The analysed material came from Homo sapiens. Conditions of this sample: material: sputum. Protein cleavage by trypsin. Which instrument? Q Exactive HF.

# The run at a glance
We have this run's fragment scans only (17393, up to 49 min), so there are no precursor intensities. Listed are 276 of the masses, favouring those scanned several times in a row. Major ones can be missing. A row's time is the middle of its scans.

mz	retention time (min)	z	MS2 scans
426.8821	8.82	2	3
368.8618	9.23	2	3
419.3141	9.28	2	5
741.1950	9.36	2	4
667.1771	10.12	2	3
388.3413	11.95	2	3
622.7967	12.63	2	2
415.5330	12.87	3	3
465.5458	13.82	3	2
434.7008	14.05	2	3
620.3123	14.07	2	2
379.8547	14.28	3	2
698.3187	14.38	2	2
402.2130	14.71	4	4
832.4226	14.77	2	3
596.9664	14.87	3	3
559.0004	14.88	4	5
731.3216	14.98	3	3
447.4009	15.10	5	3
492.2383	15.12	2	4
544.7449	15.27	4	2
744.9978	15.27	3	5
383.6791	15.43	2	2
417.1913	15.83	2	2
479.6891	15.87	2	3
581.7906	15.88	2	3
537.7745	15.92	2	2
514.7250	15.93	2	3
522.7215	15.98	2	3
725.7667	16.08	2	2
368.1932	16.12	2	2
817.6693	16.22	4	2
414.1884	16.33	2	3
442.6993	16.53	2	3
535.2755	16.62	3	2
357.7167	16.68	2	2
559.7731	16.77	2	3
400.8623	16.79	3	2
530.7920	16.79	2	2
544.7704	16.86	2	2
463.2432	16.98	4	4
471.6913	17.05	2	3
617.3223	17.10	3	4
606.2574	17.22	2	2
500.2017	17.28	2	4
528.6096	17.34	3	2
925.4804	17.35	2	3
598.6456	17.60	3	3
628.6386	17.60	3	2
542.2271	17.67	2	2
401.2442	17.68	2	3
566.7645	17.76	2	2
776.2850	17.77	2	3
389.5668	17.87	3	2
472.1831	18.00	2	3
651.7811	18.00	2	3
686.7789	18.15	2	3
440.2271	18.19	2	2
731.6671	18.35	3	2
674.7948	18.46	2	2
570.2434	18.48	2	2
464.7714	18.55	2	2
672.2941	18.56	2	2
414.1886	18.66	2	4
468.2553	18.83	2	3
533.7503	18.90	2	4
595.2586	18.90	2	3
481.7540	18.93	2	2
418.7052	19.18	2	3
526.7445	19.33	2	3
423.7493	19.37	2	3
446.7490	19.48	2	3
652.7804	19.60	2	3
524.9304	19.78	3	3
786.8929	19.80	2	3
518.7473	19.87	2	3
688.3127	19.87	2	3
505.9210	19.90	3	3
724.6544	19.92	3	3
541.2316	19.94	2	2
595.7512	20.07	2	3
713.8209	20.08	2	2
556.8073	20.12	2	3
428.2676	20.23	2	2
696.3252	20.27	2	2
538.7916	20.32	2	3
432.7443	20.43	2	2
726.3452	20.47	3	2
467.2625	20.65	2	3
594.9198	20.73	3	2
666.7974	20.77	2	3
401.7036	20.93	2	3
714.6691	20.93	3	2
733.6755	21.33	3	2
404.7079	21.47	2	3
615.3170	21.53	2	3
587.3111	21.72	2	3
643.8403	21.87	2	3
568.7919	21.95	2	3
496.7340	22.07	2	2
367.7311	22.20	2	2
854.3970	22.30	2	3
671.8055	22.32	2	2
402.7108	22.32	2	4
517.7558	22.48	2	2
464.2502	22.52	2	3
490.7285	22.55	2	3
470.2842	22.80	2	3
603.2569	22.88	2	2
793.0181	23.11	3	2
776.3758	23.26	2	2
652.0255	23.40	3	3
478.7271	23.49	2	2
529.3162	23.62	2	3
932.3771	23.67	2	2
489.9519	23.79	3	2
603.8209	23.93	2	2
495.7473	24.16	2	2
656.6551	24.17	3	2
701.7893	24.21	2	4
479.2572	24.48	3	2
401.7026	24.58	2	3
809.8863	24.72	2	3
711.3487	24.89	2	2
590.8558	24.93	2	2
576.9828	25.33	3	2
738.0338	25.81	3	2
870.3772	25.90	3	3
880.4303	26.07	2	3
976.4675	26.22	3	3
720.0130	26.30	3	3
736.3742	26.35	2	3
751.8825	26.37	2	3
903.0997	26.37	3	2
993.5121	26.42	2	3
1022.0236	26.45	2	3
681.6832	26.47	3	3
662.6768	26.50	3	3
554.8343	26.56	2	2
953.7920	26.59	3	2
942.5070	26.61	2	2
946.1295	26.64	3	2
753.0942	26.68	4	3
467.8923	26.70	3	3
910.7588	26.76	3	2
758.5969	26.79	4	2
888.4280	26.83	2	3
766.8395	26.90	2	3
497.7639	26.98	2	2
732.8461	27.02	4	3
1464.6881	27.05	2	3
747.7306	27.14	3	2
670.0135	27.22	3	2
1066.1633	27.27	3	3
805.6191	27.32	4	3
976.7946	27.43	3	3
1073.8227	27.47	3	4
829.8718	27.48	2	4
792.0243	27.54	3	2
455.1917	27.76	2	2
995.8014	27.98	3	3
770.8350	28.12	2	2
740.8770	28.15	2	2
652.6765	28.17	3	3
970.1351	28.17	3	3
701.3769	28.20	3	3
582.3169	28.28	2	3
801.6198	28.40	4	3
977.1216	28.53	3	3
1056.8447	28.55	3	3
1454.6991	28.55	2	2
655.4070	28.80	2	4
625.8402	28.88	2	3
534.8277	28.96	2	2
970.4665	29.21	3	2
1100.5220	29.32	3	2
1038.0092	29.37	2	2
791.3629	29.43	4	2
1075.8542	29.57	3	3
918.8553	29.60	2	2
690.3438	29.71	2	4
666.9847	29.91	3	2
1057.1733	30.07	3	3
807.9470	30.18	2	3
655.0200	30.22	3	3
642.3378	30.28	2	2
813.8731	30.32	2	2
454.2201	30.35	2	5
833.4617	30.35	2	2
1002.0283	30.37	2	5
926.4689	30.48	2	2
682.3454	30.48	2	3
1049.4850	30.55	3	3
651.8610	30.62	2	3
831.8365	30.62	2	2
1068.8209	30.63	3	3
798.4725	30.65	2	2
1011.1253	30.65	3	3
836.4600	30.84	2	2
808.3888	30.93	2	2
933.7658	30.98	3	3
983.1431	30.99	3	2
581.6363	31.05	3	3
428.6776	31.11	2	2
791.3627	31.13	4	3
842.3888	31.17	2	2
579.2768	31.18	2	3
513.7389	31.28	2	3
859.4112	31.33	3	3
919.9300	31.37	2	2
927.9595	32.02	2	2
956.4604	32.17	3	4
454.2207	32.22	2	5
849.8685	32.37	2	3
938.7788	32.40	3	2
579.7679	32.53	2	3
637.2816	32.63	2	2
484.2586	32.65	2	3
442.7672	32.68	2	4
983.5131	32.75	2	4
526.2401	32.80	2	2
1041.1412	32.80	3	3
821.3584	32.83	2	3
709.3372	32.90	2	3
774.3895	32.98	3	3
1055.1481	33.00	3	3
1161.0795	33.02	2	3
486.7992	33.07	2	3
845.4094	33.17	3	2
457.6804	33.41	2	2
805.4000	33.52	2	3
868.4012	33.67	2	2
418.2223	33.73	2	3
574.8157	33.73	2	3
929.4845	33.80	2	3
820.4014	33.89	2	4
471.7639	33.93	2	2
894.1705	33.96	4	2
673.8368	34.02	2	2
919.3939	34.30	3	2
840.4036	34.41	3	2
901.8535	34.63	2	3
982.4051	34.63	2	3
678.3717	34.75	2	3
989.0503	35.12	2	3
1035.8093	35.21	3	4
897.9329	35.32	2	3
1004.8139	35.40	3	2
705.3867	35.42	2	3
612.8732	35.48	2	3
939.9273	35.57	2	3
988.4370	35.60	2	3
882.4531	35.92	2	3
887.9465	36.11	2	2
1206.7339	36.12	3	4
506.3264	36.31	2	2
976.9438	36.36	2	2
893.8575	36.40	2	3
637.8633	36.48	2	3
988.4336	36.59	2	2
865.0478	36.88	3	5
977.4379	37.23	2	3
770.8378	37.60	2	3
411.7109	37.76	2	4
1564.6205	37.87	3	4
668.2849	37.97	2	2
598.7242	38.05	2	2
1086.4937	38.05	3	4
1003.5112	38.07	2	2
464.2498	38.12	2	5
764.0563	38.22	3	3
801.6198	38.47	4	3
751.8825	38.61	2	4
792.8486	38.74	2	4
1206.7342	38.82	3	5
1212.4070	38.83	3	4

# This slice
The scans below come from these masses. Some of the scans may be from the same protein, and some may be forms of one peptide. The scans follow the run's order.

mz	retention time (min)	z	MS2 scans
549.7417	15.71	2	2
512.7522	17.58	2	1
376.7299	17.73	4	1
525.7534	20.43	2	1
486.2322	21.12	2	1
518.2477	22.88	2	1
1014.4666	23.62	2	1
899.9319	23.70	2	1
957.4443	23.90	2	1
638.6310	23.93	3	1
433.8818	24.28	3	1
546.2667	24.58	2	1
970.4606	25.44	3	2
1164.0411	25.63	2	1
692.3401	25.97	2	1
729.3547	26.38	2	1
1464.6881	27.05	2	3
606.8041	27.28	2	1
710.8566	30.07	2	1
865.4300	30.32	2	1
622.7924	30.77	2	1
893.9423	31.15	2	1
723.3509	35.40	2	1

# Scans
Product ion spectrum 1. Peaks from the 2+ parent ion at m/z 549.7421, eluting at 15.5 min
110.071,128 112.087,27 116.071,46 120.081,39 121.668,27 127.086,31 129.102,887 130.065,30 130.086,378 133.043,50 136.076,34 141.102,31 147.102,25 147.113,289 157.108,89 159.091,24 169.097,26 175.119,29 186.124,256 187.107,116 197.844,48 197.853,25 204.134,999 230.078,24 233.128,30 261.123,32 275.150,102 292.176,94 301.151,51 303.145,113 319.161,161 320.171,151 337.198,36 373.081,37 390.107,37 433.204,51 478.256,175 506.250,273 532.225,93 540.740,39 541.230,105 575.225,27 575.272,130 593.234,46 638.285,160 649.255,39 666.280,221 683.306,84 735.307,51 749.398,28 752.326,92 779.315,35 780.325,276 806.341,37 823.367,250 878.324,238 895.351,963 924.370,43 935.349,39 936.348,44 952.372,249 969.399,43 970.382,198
Peptide call: RYWC[Carbamidomethyl]NDGK - 0.99
Protein: Lysozyme C (LYZ, P61626)
Peak assignments: 147.113 y1; 204.134 y2; 319.161 y3; 433.204 y4; 593.234 y5; 779.315 y6; 320.171 b2; 506.250 b3; 666.280 b4; 780.325 b5; 895.351 b6; 952.372 b7; 129.102 y1-18; 130.086 y1-17; 186.124 y2-18; 187.107 y2-17; 301.151 y3-18; 575.225 y5-18; 924.370 y7-18; 303.145 b2-17; 649.255 b4-17; 878.324 b6-17; 935.349 b7-17; 292.176 a2; 478.256 a3; 638.285 a4; 752.326 a5; 540.740 precursor-18^2; 541.230 precursor-17^2; 230.078 int. ND; 390.107 int. C[Carbamidomethyl]ND; 112.087 imm R-17; 133.043 imm C(cam); 136.076 imm Y; 159.091 imm W; 936.348 b7-17 13C

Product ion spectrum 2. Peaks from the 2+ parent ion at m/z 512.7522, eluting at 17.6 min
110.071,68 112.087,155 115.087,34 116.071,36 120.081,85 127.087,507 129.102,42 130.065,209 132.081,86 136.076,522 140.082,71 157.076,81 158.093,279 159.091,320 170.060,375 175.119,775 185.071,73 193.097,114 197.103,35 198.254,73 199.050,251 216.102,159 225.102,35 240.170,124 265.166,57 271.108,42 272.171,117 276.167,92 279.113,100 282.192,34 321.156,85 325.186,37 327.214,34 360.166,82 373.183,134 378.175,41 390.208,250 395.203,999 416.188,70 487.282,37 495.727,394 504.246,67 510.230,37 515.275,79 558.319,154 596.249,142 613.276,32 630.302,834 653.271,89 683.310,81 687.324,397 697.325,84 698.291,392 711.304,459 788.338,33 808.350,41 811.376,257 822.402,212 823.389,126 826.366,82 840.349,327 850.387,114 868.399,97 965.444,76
Peptide call: [Carbamidomethyl]-RLGMDGYR - 0.70
Protein: Lysozyme C (LYZ, P61626), if the peptide is right
Peak assignments: 175.119 y1; 395.203 y3; 510.230 y4; 698.291 y6; 811.376 y7; 327.214 b2; 515.275 b4; 630.302 b5; 687.324 b6; 850.387 b7; 158.093 y1-17; 321.156 y2-17; 378.175 y3-17; 613.276 b5-17; 487.282 a4; 112.087 imm R-17; 136.076 imm Y

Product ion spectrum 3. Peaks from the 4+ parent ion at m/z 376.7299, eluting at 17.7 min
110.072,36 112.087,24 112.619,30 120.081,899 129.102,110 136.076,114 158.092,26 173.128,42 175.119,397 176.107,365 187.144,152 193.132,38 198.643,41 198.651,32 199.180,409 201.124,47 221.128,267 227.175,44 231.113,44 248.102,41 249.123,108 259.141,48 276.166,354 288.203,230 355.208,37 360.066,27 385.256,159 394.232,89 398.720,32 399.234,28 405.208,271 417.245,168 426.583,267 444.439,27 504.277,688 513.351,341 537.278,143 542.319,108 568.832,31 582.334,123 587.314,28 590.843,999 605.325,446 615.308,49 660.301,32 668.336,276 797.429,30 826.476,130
Peptide call: ILPPTRPTDKPLR - 0.99
Protein: Elongation factor 1-alpha 1 (EEF1A1, P68104) (or a close relative)
Peak assignments: 175.119 y1; 288.203 y2; 385.256 y3; 193.132 y3^2; 513.351 y4; 826.476 y7; 276.166 y7^3; 542.319 y9^2; 590.843 y10^2; 394.232 y10^3; 426.583 y11^3; 227.175 b2; 158.092 y1-17; 582.334 y10-17^2; 199.180 a2; 355.208 int. PTR; 668.336 int. PTRPTD; 112.087 imm R-17

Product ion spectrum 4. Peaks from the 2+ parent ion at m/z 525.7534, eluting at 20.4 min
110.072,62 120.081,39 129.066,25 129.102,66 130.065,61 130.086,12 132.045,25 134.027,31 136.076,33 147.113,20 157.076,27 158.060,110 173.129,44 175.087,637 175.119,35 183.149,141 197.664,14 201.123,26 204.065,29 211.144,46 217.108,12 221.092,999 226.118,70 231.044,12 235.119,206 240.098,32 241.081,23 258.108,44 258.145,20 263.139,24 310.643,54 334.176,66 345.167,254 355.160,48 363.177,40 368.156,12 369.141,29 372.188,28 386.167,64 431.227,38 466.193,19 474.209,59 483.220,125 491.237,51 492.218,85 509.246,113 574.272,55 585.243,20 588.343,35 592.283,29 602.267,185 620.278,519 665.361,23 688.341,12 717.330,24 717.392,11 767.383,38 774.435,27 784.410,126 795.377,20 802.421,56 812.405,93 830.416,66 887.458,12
Peptide call: HPQEQPLW[Oxidation] - 0.90
Protein: Proline-rich protein 4 (PRR4, Q16378)
Peak assignments: 221.092 y1; 334.176 y2; 431.227 y3; 235.119 b2; 363.177 b3; 492.218 b4; 620.278 b5; 310.643 b5^2; 717.330 b6; 830.416 b7; 217.108 b2-18; 345.167 b3-18; 474.209 b4-18; 602.267 b5-18; 812.405 b7-18; 592.283 a5; 802.421 a7; 183.149 int. PL-28; 211.144 int. PL; 226.118 int. PQ; 240.098 int. QE-18; 258.108 int. QE; 355.160 int. PQE; 368.156 int. QEQ-18; 386.167 int. QEQ; 483.220 int. PQEQ; 110.072 imm H

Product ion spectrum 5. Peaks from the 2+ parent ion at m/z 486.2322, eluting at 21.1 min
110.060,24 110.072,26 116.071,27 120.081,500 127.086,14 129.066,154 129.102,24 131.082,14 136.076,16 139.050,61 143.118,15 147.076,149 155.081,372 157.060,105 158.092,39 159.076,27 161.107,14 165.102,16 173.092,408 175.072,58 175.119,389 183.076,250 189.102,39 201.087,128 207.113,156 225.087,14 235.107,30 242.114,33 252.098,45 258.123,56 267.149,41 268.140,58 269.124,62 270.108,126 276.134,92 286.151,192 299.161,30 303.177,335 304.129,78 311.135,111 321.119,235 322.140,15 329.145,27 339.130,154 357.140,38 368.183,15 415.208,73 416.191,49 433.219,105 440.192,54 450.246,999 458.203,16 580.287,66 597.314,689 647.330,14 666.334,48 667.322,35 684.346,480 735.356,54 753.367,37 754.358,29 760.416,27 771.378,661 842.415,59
Peptide call: EASSFFQR - 0.99
Protein: Proline-rich protein 4 (PRR4, Q16378)
Peak assignments: 175.119 y1; 303.177 y2; 450.246 y3; 597.314 y4; 299.161 y4^2; 684.346 y5; 771.378 y6; 842.415 y7; 201.087 b2; 158.092 y1-17; 286.151 y2-17; 433.219 y3-17; 580.287 y4-17; 666.334 y5-18; 667.322 y5-17; 753.367 y6-18; 754.358 y6-17; 183.076 b2-18; 270.108 b3-18; 357.140 b4-18; 173.092 a2; 131.082 int. AS-28; 147.076 int. SS-28; 157.060 int. SS-18; 159.076 int. AS; 175.072 int. SS; 207.113 int. SF-28; 235.107 int. SF; 276.134 int. FQ; 304.129 int. SSF-18; 322.140 int. SSF; 120.081 imm F

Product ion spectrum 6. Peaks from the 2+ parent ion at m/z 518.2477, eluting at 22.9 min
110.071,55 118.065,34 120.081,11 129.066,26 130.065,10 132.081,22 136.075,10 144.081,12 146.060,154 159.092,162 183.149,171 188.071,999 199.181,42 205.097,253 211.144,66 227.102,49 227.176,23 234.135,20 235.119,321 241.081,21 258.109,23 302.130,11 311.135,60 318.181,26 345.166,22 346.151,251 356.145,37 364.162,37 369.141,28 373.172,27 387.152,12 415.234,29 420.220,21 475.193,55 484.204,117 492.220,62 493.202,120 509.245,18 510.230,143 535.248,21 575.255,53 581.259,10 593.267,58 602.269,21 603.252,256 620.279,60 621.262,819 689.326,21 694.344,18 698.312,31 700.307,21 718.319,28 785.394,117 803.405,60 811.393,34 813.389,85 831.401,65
Peptide call: HPQ[Deamidated]EQPLW - 0.90 / HPQEQ[Deamidated]PLW - 0.10
The peaks do not settle the modification site.
Protein: Proline-rich protein 4 (PRR4, Q16378)
Peak assignments under the best match: 205.097 y1; 318.181 y2; 415.234 y3; 235.119 b2; 364.162 b3; 493.202 b4; 621.262 b5; 311.135 b5^2; 718.319 b6; 831.401 b7; 346.151 b3-18; 475.193 b4-18; 603.252 b5-18; 302.130 b5-18^2; 700.307 b6-18; 813.389 b7-18; 593.267 a5; 803.405 a7; 509.245 precursor-18^2; 183.149 int. PL-28; 211.144 int. PL; 227.102 int. PQ[Deamidated]; 258.109 int. EQ; 356.145 int. PQ[Deamidated]E; 369.141 int. Q[Deamidated]EQ-18; 387.152 int. Q[Deamidated]EQ; 484.204 int. PQ[Deamidated]EQ; 581.259 int. PQ[Deamidated]EQP; 694.344 int. PQ[Deamidated]EQPL; 110.071 imm H; 159.092 imm W

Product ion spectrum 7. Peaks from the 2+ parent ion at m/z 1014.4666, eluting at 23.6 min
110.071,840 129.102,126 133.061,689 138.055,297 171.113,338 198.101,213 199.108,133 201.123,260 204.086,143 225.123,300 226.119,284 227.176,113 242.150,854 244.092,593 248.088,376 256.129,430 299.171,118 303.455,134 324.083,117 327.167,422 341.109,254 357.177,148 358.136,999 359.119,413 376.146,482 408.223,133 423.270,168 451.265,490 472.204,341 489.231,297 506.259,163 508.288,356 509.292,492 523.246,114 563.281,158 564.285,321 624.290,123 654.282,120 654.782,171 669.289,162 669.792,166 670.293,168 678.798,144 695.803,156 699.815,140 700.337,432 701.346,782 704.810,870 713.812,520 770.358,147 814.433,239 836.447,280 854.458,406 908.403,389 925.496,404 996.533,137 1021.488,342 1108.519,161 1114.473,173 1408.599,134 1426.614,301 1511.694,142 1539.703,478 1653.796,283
Peptide call: TPGAVNAC[Carbamidomethyl]HLSC[Carbamidomethyl]SALLQDN - 0.99
Protein: Lysozyme C (LYZ, P61626)
Peak assignments: 133.061 y1; 248.088 y2; 376.146 y3; 489.231 y4; 199.108 b2; 256.129 b3; 327.167 b4; 908.403 b9; 1021.488 b10; 1108.519 b11; 1426.614 b14; 713.812 b14^2; 1539.703 b15; 770.358 b15^2; 358.136 y3-18; 359.119 y3-17; 472.204 y4-17; 408.223 b5-18; 523.246 b6-17; 669.289 b13-18^2; 1408.599 b14-18; 704.810 b14-18^2; 171.113 a2; 299.171 a4; 201.123 int. LS; 226.119 int. PGA; 227.176 int. LL; 242.150 int. LQ; 244.092 int. QD; 357.177 int. LQD; 110.071 imm H; 669.792 b13-18^2 13C; 670.293 b13-18^2 13C2

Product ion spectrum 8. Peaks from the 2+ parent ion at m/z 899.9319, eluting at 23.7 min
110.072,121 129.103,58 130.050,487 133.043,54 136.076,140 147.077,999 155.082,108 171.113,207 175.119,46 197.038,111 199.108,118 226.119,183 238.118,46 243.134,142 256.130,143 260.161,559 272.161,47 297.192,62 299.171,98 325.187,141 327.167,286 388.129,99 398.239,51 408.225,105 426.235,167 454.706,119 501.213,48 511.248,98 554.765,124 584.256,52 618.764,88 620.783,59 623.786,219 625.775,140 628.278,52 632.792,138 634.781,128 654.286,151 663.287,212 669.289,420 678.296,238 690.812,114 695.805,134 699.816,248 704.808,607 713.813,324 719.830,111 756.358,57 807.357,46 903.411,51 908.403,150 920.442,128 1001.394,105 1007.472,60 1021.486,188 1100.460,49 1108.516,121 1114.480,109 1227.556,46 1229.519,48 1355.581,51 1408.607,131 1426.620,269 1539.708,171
Against scan 7, the neutral mass is about 229.07 Da lighter. The peaks in common include that scan's b3, b4, b9, b10, b11, b14, b14^2 and b15. Shifted by that mass: that scan's y3 to 147.077 (y1 here), y4 to 260.161 (y2 here).
Peptide call: TPGAVNAC[Carbamidomethyl]HLSC[Carbamidomethyl]SALLQ - 0.99
Protein: Lysozyme C (LYZ, P61626)
Peak assignments: 147.077 y1; 260.161 y2; 199.108 b2; 256.130 b3; 327.167 b4; 426.235 b5; 908.403 b9; 454.706 b9^2; 1021.486 b10; 511.248 b10^2; 1108.516 b11; 554.765 b11^2; 634.781 b12^2; 1355.581 b13; 678.296 b13^2; 1426.620 b14; 713.813 b14^2; 1539.708 b15; 130.050 y1-17; 243.134 y2-17; 238.118 b3-18; 408.225 b5-18; 625.775 b12-18^2; 669.289 b13-18^2; 1408.607 b14-18; 704.808 b14-18^2; 171.113 a2; 299.171 a4; 398.239 a5; 155.082 int. PG; 226.119 int. PGA; 272.161 int. SAL; 325.187 int. PGAV; 110.072 imm H; 133.043 imm C(cam)

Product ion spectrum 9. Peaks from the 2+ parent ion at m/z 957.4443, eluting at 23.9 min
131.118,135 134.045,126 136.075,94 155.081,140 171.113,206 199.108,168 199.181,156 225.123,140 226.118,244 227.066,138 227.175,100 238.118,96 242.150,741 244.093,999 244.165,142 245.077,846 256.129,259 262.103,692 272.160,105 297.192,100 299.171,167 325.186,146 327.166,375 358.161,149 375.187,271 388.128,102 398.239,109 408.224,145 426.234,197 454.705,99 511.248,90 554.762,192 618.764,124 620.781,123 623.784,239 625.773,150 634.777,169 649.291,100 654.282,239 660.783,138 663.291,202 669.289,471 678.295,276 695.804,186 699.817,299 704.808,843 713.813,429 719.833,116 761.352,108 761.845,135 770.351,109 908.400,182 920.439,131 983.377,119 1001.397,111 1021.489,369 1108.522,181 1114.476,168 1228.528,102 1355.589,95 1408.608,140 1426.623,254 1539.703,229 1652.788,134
Relative to scan 7, this peptide measures about 114.04 Da lighter. The peaks in common include scan 7's b4, b9, b10, b11, b14, b14^2, b15 and b15^2. Moved by the same mass: that scan's y2 to 134.045 (y1 here), y3 to 262.103 (y2 here), y4 to 375.187 (y3 here).
Peptide call: TPGAVNAC[Carbamidomethyl]HLSC[Carbamidomethyl]SALLQD - 0.99
Protein: Lysozyme C (LYZ, P61626)
Peak assignments: 134.045 y1; 262.103 y2; 375.187 y3; 199.108 b2; 256.129 b3; 327.166 b4; 426.234 b5; 908.400 b9; 454.705 b9^2; 1021.489 b10; 511.248 b10^2; 1108.522 b11; 554.762 b11^2; 634.777 b12^2; 1355.589 b13; 678.295 b13^2; 1426.623 b14; 713.813 b14^2; 1539.703 b15; 770.351 b15^2; 1652.788 b16; 244.093 y2-18; 245.077 y2-17; 358.161 y3-17; 238.118 b3-18; 408.224 b5-18; 625.773 b12-18^2; 669.289 b13-18^2; 1408.608 b14-18; 704.808 b14-18^2; 761.352 b15-18^2; 761.845 b15-17^2; 171.113 a2; 299.171 a4; 398.239 a5; 155.081 int. PG; 199.181 int. LL-28; 226.118 int. PGA; 227.175 int. LL; 242.150 int. LQ; 272.160 int. SAL; 325.186 int. PGAV

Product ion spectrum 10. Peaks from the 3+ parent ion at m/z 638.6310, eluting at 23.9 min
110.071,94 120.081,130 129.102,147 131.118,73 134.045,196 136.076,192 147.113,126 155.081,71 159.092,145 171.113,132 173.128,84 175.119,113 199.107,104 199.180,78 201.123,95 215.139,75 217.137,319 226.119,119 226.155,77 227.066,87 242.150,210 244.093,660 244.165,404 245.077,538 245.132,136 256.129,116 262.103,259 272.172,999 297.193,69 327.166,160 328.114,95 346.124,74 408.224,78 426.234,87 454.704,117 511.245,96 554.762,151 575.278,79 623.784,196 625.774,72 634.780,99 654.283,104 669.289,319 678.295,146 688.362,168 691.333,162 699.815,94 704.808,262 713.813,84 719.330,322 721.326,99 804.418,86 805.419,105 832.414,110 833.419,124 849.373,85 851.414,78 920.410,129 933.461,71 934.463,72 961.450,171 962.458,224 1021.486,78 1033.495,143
The same neutral mass as scan 9, at another charge and at about the same time. Recurring here: scan 9's b10, b10^2, b11^2, b12^2, b13^2, b14^2, y1 and y2.
Peptide call: TPGAVNAC[Carbamidomethyl]HLSC[Carbamidomethyl]SALLQD - 0.99
Protein: Lysozyme C (LYZ, P61626)
Peak assignments: 134.045 y1; 262.103 y2; 199.107 b2; 256.129 b3; 327.166 b4; 426.234 b5; 454.704 b9^2; 1021.486 b10; 511.245 b10^2; 554.762 b11^2; 634.780 b12^2; 678.295 b13^2; 713.813 b14^2; 244.093 y2-18; 245.077 y2-17; 408.224 b5-18; 625.774 b12-18^2; 669.289 b13-18^2; 704.808 b14-18^2; 171.113 a2; 226.119 int. PGA; 110.071 imm H

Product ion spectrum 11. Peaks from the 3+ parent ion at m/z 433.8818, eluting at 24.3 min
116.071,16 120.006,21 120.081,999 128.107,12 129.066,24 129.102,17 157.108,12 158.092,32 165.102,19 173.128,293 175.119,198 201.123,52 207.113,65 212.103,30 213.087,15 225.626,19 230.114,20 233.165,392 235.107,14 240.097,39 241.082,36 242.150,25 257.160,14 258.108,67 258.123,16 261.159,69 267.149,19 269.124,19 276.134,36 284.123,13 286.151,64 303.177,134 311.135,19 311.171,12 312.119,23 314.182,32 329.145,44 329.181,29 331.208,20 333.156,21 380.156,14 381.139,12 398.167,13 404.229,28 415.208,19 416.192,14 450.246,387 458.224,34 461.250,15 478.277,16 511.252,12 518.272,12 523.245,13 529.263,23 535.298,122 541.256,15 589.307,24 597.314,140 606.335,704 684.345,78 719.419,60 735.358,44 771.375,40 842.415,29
Compared with scan 5, this peptide measures about 328.17 Da heavier. Shared peaks include scan 5's y1, y2, y3, y4, y5, y6 and y7. Moved by the same mass: that scan's b2 to 529.263 (b5 here).
Peptide call: SLQEASSFFQR - 0.99
Protein: Proline-rich protein 4 (PRR4, Q16378)
Peak assignments: 175.119 y1; 303.177 y2; 450.246 y3; 225.626 y3^2; 597.314 y4; 684.345 y5; 771.375 y6; 842.415 y7; 201.123 b2; 329.181 b3; 458.224 b4; 529.263 b5; 157.108 y1-18; 158.092 y1-17; 286.151 y2-17; 541.256 y9-18^2; 311.171 b3-18; 511.252 b5-18; 173.128 a2; 207.113 int. SF-28; 230.114 int. QE-28; 235.107 int. SF; 240.097 int. QE-18; 242.150 int. LQ; 258.108 int. QE; 276.134 int. FQ; 311.135 int. QEA-18; 329.145 int. QEA; 120.081 imm F

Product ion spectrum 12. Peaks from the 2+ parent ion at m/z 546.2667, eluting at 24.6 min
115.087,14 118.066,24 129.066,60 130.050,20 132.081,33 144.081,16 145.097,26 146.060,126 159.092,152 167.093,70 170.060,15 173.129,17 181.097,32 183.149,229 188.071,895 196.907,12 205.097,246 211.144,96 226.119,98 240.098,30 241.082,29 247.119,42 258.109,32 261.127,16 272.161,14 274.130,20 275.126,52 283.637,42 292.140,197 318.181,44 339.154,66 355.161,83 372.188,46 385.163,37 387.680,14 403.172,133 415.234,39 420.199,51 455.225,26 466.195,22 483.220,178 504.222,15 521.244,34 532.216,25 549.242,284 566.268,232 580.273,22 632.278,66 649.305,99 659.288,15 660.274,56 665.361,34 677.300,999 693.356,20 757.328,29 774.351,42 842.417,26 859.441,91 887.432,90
Peptide call: H[Carbamidomethyl]PQEQPLW - 0.35 / [Carbamidomethyl]-HPQEQPLW - 0.30
The peaks do not settle the modification site.
Protein: Proline-rich protein 4 (PRR4, Q16378), if the peptide is right
Peak assignments under the best match: 205.097 y1; 318.181 y2; 415.234 y3; 292.140 b2; 420.199 b3; 549.242 b4; 275.126 b4^2; 677.300 b5; 339.154 b5^2; 774.351 b6; 387.680 b6^2; 887.432 b7; 274.130 b2-18; 403.172 b3-17; 532.216 b4-17; 659.288 b5-18; 660.274 b5-17; 757.328 b6-17; 167.093 a1; 521.244 a4; 649.305 a5; 859.441 a7; 183.149 int. PL-28; 211.144 int. PL; 226.119 int. PQ; 240.098 int. QE-18; 258.109 int. QE; 355.161 int. PQE; 483.220 int. PQEQ; 580.273 int. PQEQP; 693.356 int. PQEQPL; 159.092 imm W

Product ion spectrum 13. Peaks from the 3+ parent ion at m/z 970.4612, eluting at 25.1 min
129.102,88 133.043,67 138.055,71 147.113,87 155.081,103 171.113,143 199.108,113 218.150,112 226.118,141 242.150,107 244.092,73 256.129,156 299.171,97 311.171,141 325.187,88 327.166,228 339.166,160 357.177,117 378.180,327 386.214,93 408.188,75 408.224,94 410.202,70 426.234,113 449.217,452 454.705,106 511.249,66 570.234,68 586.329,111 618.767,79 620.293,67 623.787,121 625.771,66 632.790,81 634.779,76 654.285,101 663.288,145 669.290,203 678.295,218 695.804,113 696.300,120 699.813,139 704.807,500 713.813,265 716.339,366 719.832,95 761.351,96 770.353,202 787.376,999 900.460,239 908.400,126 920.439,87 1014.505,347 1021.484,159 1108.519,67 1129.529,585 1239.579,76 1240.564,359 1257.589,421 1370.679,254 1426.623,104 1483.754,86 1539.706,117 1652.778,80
Relative to scan 7, this peptide measures about 881.44 Da heavier. Recurring here: scan 7's b4, b9, b10, b11, b14, b14^2, b15 and b15^2. Moved by the same mass: that scan's y1 to 1014.505 (y10 here), y2 to 1129.529 (y11 here), y3 to 1257.589 (y12 here), y4 to 1370.679 (y13 here).
Peptide call: TPGAVNAC[Carbamidomethyl]HLSC[Carbamidomethyl]SALLQDNIAD[Dehydrated]AVAC[Carbamidomethyl]AK - 0.85
Protein: Lysozyme C (LYZ, P61626)
Peak assignments: 147.113 y1; 218.150 y2; 378.180 y3; 449.217 y4; 716.339 y7; 787.376 y8; 900.460 y9; 1014.505 y10; 1129.529 y11; 1257.589 y12; 1370.679 y13; 1483.754 y14; 199.108 b2; 256.129 b3; 327.166 b4; 426.234 b5; 908.400 b9; 454.705 b9^2; 1021.484 b10; 511.249 b10^2; 1108.519 b11; 634.779 b12^2; 678.295 b13^2; 1426.623 b14; 713.813 b14^2; 1539.706 b15; 770.353 b15^2; 1652.778 b16; 129.102 y1-18; 1239.579 y12-18; 1240.564 y12-17; 620.293 y12-18^2; 408.224 b5-18; 625.771 b12-18^2; 669.290 b13-18^2; 704.807 b14-18^2; 761.351 b15-18^2; 171.113 a2; 299.171 a4; 155.081 int. PG; 226.118 int. PGA; 242.150 int. LQ; 244.092 int. QD; 325.187 int. PGAV; 339.166 int. AD[Dehydrated]AV; 357.177 int. LQD; 133.043 imm C(cam)

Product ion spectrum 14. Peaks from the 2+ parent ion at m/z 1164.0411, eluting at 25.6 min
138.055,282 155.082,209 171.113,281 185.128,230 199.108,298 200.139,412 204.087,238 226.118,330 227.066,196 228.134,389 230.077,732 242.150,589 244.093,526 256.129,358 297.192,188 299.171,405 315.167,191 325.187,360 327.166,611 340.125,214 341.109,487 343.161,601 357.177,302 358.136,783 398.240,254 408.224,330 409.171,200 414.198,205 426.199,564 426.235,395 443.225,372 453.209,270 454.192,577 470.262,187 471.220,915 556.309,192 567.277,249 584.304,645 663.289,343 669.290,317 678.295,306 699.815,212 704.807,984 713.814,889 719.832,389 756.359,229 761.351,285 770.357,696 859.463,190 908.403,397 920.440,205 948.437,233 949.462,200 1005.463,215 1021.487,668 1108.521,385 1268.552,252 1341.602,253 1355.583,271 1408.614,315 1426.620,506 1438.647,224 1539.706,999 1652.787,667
Against scan 7, this peptide measures about 299.15 Da heavier. The peaks in common include scan 7's b4, b9, b10, b11, b14, b14^2, b15 and b15^2.
Peptide call: TPGAVNAC[Carbamidomethyl]HLSC[Carbamidomethyl]SALLQDNIAD - 0.99
Protein: Lysozyme C (LYZ, P61626)
Peak assignments: 199.108 b2; 256.129 b3; 327.166 b4; 426.235 b5; 908.403 b9; 1021.487 b10; 1108.521 b11; 1268.552 b12; 1355.583 b13; 678.295 b13^2; 1426.620 b14; 713.814 b14^2; 1539.706 b15; 770.357 b15^2; 1652.787 b16; 948.437 b18^2; 1005.463 b19^2; 414.198 y4-18; 408.224 b5-18; 669.290 b13-18^2; 1408.614 b14-18; 704.807 b14-18^2; 761.351 b15-18^2; 171.113 a2; 228.134 a3; 299.171 a4; 398.240 a5; 155.082 int. PG; 185.128 int. AL; 226.118 int. PGA; 230.077 int. DN; 242.150 int. LQ; 244.093 int. QD; 325.187 int. PGAV; 343.161 int. DNI; 357.177 int. LQD; 358.136 int. QDN; 470.262 int. LLQD; 471.220 int. LQDN

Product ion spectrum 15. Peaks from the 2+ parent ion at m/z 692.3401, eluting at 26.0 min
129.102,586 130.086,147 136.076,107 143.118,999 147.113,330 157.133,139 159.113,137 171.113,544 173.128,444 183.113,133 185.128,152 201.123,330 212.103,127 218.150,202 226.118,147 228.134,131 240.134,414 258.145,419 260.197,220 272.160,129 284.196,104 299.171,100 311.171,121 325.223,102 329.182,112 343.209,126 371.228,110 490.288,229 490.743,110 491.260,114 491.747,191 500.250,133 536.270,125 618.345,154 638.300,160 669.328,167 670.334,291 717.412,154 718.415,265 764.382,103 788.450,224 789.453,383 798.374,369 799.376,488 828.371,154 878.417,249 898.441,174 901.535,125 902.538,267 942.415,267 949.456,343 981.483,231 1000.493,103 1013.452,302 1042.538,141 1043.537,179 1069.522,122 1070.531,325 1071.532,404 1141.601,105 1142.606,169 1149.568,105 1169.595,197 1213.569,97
Peptide call: GISLANW[Trp->Kynurenin]M[Oxidation]C[Carbamidomethyl]LAK - 0.90
Protein: Lysozyme C (LYZ, P61626)
Peak assignments: 147.113 y1; 218.150 y2; 491.260 y4; 638.300 y5; 828.371 y6; 942.415 y7; 1013.452 y8; 1213.569 y10; 171.113 b2; 258.145 b3; 371.228 b4; 129.102 y1-18; 130.086 y1-17; 201.123 y2-17; 878.417 y7-64; 949.456 y8-64; 1149.568 y10-64; 240.134 b3-18; 143.118 a2; 272.160 int. SLA; 299.171 int. LAN

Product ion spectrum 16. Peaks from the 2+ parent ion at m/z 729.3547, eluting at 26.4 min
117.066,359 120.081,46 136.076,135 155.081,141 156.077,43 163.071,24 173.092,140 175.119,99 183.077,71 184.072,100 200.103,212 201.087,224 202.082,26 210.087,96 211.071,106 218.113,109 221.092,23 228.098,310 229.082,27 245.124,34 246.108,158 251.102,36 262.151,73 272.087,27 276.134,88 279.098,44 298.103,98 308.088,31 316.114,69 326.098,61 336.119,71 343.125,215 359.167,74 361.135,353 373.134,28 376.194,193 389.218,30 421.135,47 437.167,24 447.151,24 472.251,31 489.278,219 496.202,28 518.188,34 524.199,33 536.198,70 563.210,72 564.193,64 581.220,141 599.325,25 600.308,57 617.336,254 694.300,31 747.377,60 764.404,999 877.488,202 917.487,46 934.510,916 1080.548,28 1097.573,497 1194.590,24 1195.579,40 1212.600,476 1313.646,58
Peptide call: [Carbamidomethyl]-STDYGIFQINSR - 0.80
Protein: Lysozyme C (LYZ, P61626), if the peptide is right
Peak assignments: 175.119 y1; 262.151 y2; 376.194 y3; 489.278 y4; 617.336 y5; 764.404 y6; 877.488 y7; 934.510 y8; 1097.573 y9; 1212.600 y10; 1313.646 y11; 246.108 b2; 361.135 b3; 524.199 b4; 581.220 b5; 694.300 b6; 245.124 y2-17; 359.167 y3-17; 472.251 y4-17; 599.325 y5-18; 600.308 y5-17; 747.377 y6-17; 917.487 y8-17; 1080.548 y9-17; 1194.590 y10-18; 1195.579 y10-17; 228.098 b2-18; 343.125 b3-18; 563.210 b5-18; 117.066 a1; 218.113 a2; 496.202 a4; 184.072 int. NS-18; 202.082 int. NS; 221.092 int. YG; 251.102 int. DY-28; 276.134 int. FQ; 279.098 int. DY; 336.119 int. DYG; 389.218 int. IFQ; 437.167 int. TDYG; 120.081 imm F; 136.076 imm Y

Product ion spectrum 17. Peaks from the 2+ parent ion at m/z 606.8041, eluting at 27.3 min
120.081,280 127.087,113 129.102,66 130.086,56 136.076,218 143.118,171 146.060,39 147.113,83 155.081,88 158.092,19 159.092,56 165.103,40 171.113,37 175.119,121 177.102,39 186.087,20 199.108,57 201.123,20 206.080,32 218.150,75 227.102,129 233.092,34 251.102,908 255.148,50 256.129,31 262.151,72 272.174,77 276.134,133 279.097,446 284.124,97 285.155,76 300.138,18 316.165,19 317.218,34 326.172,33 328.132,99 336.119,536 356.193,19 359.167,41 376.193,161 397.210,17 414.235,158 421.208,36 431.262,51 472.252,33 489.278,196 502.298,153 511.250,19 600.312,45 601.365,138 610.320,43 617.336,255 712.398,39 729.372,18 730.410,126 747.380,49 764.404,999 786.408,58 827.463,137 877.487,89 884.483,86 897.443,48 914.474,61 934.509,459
Peptide call: DYGIFQINSR - 0.99
Protein: Lysozyme C (LYZ, P61626)
Peak assignments: 175.119 y1; 262.151 y2; 376.193 y3; 489.278 y4; 617.336 y5; 764.404 y6; 877.487 y7; 934.509 y8; 279.097 b2; 336.119 b3; 158.092 y1-17; 359.167 y3-17; 472.252 y4-17; 600.312 y5-17; 747.380 y6-17; 251.102 a2; 143.118 int. GI-28; 171.113 int. GI; 276.134 int. FQ; 356.193 int. QIN; 120.081 imm F; 136.076 imm Y

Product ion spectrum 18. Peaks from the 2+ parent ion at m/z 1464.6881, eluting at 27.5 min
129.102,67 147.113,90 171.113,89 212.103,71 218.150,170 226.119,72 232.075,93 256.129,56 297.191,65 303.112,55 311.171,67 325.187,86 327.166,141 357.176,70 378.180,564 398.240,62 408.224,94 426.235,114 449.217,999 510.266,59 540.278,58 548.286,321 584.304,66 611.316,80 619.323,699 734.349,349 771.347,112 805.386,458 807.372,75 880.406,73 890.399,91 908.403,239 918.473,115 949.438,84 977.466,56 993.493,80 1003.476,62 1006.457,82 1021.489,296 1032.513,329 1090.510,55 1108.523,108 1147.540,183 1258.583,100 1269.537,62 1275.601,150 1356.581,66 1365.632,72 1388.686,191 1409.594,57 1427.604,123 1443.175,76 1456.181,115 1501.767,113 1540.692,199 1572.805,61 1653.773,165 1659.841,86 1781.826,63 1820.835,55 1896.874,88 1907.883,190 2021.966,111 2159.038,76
Peptide call: none found

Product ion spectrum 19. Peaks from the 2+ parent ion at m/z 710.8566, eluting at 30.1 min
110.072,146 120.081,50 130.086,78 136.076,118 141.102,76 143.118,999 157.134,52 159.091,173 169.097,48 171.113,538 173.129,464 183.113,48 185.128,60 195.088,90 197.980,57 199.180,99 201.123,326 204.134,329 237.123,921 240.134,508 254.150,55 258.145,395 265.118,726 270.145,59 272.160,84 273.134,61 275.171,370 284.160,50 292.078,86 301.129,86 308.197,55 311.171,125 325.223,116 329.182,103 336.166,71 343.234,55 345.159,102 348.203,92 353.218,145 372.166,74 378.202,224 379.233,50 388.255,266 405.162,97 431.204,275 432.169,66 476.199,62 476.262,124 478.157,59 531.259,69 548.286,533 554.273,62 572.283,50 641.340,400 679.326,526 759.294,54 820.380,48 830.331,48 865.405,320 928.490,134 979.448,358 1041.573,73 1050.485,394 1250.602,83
Peptide call: not identified

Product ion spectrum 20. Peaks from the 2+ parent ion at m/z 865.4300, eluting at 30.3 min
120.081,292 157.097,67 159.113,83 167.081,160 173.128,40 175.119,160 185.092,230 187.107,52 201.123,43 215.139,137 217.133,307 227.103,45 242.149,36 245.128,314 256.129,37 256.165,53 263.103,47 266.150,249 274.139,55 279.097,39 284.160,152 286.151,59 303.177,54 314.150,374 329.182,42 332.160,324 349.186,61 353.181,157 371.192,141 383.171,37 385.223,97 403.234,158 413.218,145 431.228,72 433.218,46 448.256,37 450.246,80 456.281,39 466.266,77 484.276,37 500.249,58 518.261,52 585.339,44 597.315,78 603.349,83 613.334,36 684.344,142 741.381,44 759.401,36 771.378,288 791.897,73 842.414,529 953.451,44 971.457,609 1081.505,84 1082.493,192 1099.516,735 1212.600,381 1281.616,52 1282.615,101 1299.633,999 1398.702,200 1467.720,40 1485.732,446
Against scan 11, this peptide measures about 430.22 Da heavier. The peaks in common include scan 11's y1, y2, y3, y4, y5, y6 and y7. Shifted by that mass: scan 11's b3 to 759.401 (b7 here).
Peptide call: FPSVSLQEASSFFQR - 0.99
Protein: Proline-rich protein 4 (PRR4, Q16378)
Peak assignments: 175.119 y1; 303.177 y2; 450.246 y3; 597.315 y4; 684.344 y5; 771.378 y6; 842.414 y7; 971.457 y8; 1099.516 y9; 1212.600 y10; 1299.633 y11; 1398.702 y12; 1485.732 y13; 791.897 y14^2; 245.128 b2; 332.160 b3; 431.228 b4; 518.261 b5; 759.401 b7; 286.151 y2-17; 433.218 y3-17; 953.451 y8-18; 1081.505 y9-18; 1082.493 y9-17; 1281.616 y11-18; 1282.615 y11-17; 1467.720 y13-18; 314.150 b3-18; 413.218 b4-18; 500.249 b5-18; 613.334 b6-18; 217.133 a2; 403.234 a4; 157.097 int. PS-28; 159.113 int. SV-28; 167.081 int. PS-18; 173.128 int. SL-28; 185.092 int. PS; 187.107 int. SV; 201.123 int. SL; 242.149 int. LQ; 256.129 int. SVS-18; 266.150 int. PSV-18; 274.139 int. SVS; 284.160 int. PSV; 329.182 int. SLQ; 353.181 int. LQE-18; 371.192 int. LQE; 484.276 int. PSVSL; 120.081 imm F

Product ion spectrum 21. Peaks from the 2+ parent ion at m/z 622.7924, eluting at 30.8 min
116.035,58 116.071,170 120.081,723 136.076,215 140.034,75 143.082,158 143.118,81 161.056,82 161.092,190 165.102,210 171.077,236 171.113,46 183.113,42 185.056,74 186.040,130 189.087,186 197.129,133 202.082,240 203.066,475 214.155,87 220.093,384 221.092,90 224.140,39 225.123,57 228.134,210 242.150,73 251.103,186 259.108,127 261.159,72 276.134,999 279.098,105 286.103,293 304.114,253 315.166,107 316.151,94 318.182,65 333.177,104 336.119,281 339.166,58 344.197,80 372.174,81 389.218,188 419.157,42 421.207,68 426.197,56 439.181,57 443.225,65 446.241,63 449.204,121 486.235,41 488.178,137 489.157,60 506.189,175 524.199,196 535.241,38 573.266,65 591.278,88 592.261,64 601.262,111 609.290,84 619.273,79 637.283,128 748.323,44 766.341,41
Peptide call: STDYGIFQINS - 0.99
Protein: Lysozyme C (LYZ, P61626)
Peak assignments: 220.093 y2; 333.177 y3; 189.087 b2; 304.114 b3; 524.199 b5; 637.283 b6; 202.082 y2-18; 203.066 y2-17; 315.166 y3-18; 316.151 y3-17; 443.225 y4-18; 591.278 y5-17; 171.077 b2-18; 286.103 b3-18; 506.189 b5-18; 619.273 b6-18; 766.341 b7-18; 161.092 a2; 609.290 a6; 143.118 int. GI-28; 171.113 int. GI; 214.155 int. QI-28; 221.092 int. YG; 228.134 int. IN; 242.150 int. QI; 251.103 int. DY-28; 261.159 int. IF; 276.134 int. FQ; 279.098 int. DY; 318.182 int. GIF; 336.119 int. DYG; 389.218 int. IFQ; 446.241 int. GIFQ; 449.204 int. DYGI; 120.081 imm F; 136.076 imm Y

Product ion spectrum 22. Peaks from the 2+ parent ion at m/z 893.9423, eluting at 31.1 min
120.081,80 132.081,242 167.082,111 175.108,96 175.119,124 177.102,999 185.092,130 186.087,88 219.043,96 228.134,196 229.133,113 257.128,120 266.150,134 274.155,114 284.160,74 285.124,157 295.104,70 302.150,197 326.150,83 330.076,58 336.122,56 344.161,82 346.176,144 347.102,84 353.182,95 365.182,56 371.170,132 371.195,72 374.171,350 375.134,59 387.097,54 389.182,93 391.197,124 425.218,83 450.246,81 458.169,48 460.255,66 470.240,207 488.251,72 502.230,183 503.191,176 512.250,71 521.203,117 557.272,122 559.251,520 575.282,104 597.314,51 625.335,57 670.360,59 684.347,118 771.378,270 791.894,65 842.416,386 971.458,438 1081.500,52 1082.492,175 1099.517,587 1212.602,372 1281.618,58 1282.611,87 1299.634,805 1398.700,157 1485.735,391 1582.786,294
Against scan 20, this peptide measures about 57.02 Da heavier. Recurring here: scan 20's y7, y8, y9, y10, y11, y12, y13 and y14^2. Shifted by that mass: scan 20's b2 to 302.150, b3 to 389.182, b4 to 488.251, b5 to 575.282.
Peptide call: [Carbamidomethyl]-FPSVSLQEASSFFQR - 0.55
Protein: Proline-rich protein 4 (PRR4, Q16378), if the peptide is right
Peak assignments: 175.119 y1; 450.246 y3; 597.314 y4; 684.347 y5; 771.378 y6; 842.416 y7; 971.458 y8; 1099.517 y9; 1212.602 y10; 1299.634 y11; 1398.700 y12; 1485.735 y13; 1582.786 y14; 791.894 y14^2; 302.150 b2; 389.182 b3; 488.251 b4; 575.282 b5; 1081.500 y9-18; 1082.492 y9-17; 1281.618 y11-18; 1282.611 y11-17; 371.170 b3-18; 470.240 b4-18; 557.272 b5-18; 670.360 b6-18; 177.102 a1; 274.155 a2; 460.255 a4; 167.082 int. PS-18; 185.092 int. PS; 266.150 int. PSV-18; 284.160 int. PSV; 353.182 int. LQE-18; 371.195 int. LQE; 120.081 imm F

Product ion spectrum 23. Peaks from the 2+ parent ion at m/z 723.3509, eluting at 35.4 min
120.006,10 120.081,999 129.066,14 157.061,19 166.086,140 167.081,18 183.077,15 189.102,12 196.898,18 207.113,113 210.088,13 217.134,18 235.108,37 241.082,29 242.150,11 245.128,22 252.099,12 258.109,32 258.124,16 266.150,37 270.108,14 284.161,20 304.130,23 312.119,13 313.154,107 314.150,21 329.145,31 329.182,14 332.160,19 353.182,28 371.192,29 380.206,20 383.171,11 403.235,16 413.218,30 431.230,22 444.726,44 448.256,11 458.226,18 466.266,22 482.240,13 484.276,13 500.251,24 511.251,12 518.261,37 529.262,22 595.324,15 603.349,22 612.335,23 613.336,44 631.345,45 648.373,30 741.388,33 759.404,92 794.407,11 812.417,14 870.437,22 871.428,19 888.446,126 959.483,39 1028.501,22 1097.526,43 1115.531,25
Against scan 20, the neutral mass is about 284.16 Da lighter. Recurring here: that scan's b2, b3, b4, b5 and b7. Moved by the same mass: scan 20's y3 to 166.086 (y1 here), y4 to 313.154 (y2 here).
Peptide call: FPSVSLQEASSFF - 0.99
Protein: Proline-rich protein 4 (PRR4, Q16378)
Peak assignments: 166.086 y1; 313.154 y2; 245.128 b2; 332.160 b3; 431.230 b4; 518.261 b5; 631.345 b6; 759.404 b7; 888.446 b8; 959.483 b9; 314.150 b3-18; 413.218 b4-18; 500.251 b5-18; 613.336 b6-18; 741.388 b7-18; 870.437 b8-18; 1028.501 b10-18; 1115.531 b11-18; 217.134 a2; 403.235 a4; 603.349 a6; 207.113 int. SF-28; 235.108 int. SF; 242.150 int. LQ; 258.109 int. QE; 266.150 int. PSV-18; 284.161 int. PSV; 329.145 int. QEA; 329.182 int. SLQ; 353.182 int. LQE-18; 371.192 int. LQE; 458.226 int. SLQE; 484.276 int. PSVSL; 612.335 int. PSVSLQ; 120.081 imm F

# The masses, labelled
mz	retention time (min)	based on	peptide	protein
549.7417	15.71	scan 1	RYWC[Carbamidomethyl]NDGK	LYZ
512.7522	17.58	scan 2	[Carbamidomethyl]-RLGMDGYR (uncertain)	LYZ, if the peptide is right
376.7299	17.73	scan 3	ILPPTRPTDKPLR	EEF1A1 (or a close relative)
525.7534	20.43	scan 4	HPQEQPLW[Oxidation]	PRR4
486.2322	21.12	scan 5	EASSFFQR	PRR4
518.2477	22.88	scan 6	HPQ[Deamidated]EQPLW (site uncertain)	PRR4
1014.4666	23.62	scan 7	TPGAVNAC[Carbamidomethyl]HLSC[Carbamidomethyl]SALLQDN	LYZ
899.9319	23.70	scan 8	TPGAVNAC[Carbamidomethyl]HLSC[Carbamidomethyl]SALLQ	LYZ
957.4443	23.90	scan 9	TPGAVNAC[Carbamidomethyl]HLSC[Carbamidomethyl]SALLQD	LYZ
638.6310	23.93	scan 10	TPGAVNAC[Carbamidomethyl]HLSC[Carbamidomethyl]SALLQD	LYZ
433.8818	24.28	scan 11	SLQEASSFFQR	PRR4
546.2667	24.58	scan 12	H[Carbamidomethyl]PQEQPLW (only a guess)	PRR4, if the peptide is right
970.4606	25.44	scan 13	TPGAVNAC[Carbamidomethyl]HLSC[Carbamidomethyl]SALLQDNIAD[Dehydrated]AVAC[Carbamidomethyl]AK	LYZ
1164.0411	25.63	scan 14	TPGAVNAC[Carbamidomethyl]HLSC[Carbamidomethyl]SALLQDNIAD	LYZ
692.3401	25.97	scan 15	GISLANW[Trp->Kynurenin]M[Oxidation]C[Carbamidomethyl]LAK	LYZ
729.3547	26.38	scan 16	[Carbamidomethyl]-STDYGIFQINSR (uncertain)	LYZ, if the peptide is right
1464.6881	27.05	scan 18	unknown	-
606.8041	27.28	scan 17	DYGIFQINSR	LYZ
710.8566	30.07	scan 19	unknown	-
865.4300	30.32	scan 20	FPSVSLQEASSFFQR	PRR4
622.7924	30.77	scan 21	STDYGIFQINS	LYZ
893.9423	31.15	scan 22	[Carbamidomethyl]-FPSVSLQEASSFFQR (uncertain)	PRR4, if the peptide is right
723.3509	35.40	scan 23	FPSVSLQEASSFF	PRR4

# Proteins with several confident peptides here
- Scans 1, 7, 8, 9, 10, 13, 14, 15, 17 and 21: 9 peptides of Lysozyme C (LYZ, P61626). These scans cover residues 40-51 and 69-115 of its 148 residues. Scans 2 and 16 may belong here too.
- Scans 4, 5, 6, 11, 20 and 23: 5 peptides of Proline-rich protein 4 (PRR4, Q16378). These scans cover residues 107-121 and 127-134 of its 134 residues. Scans 12 and 22 may belong here too.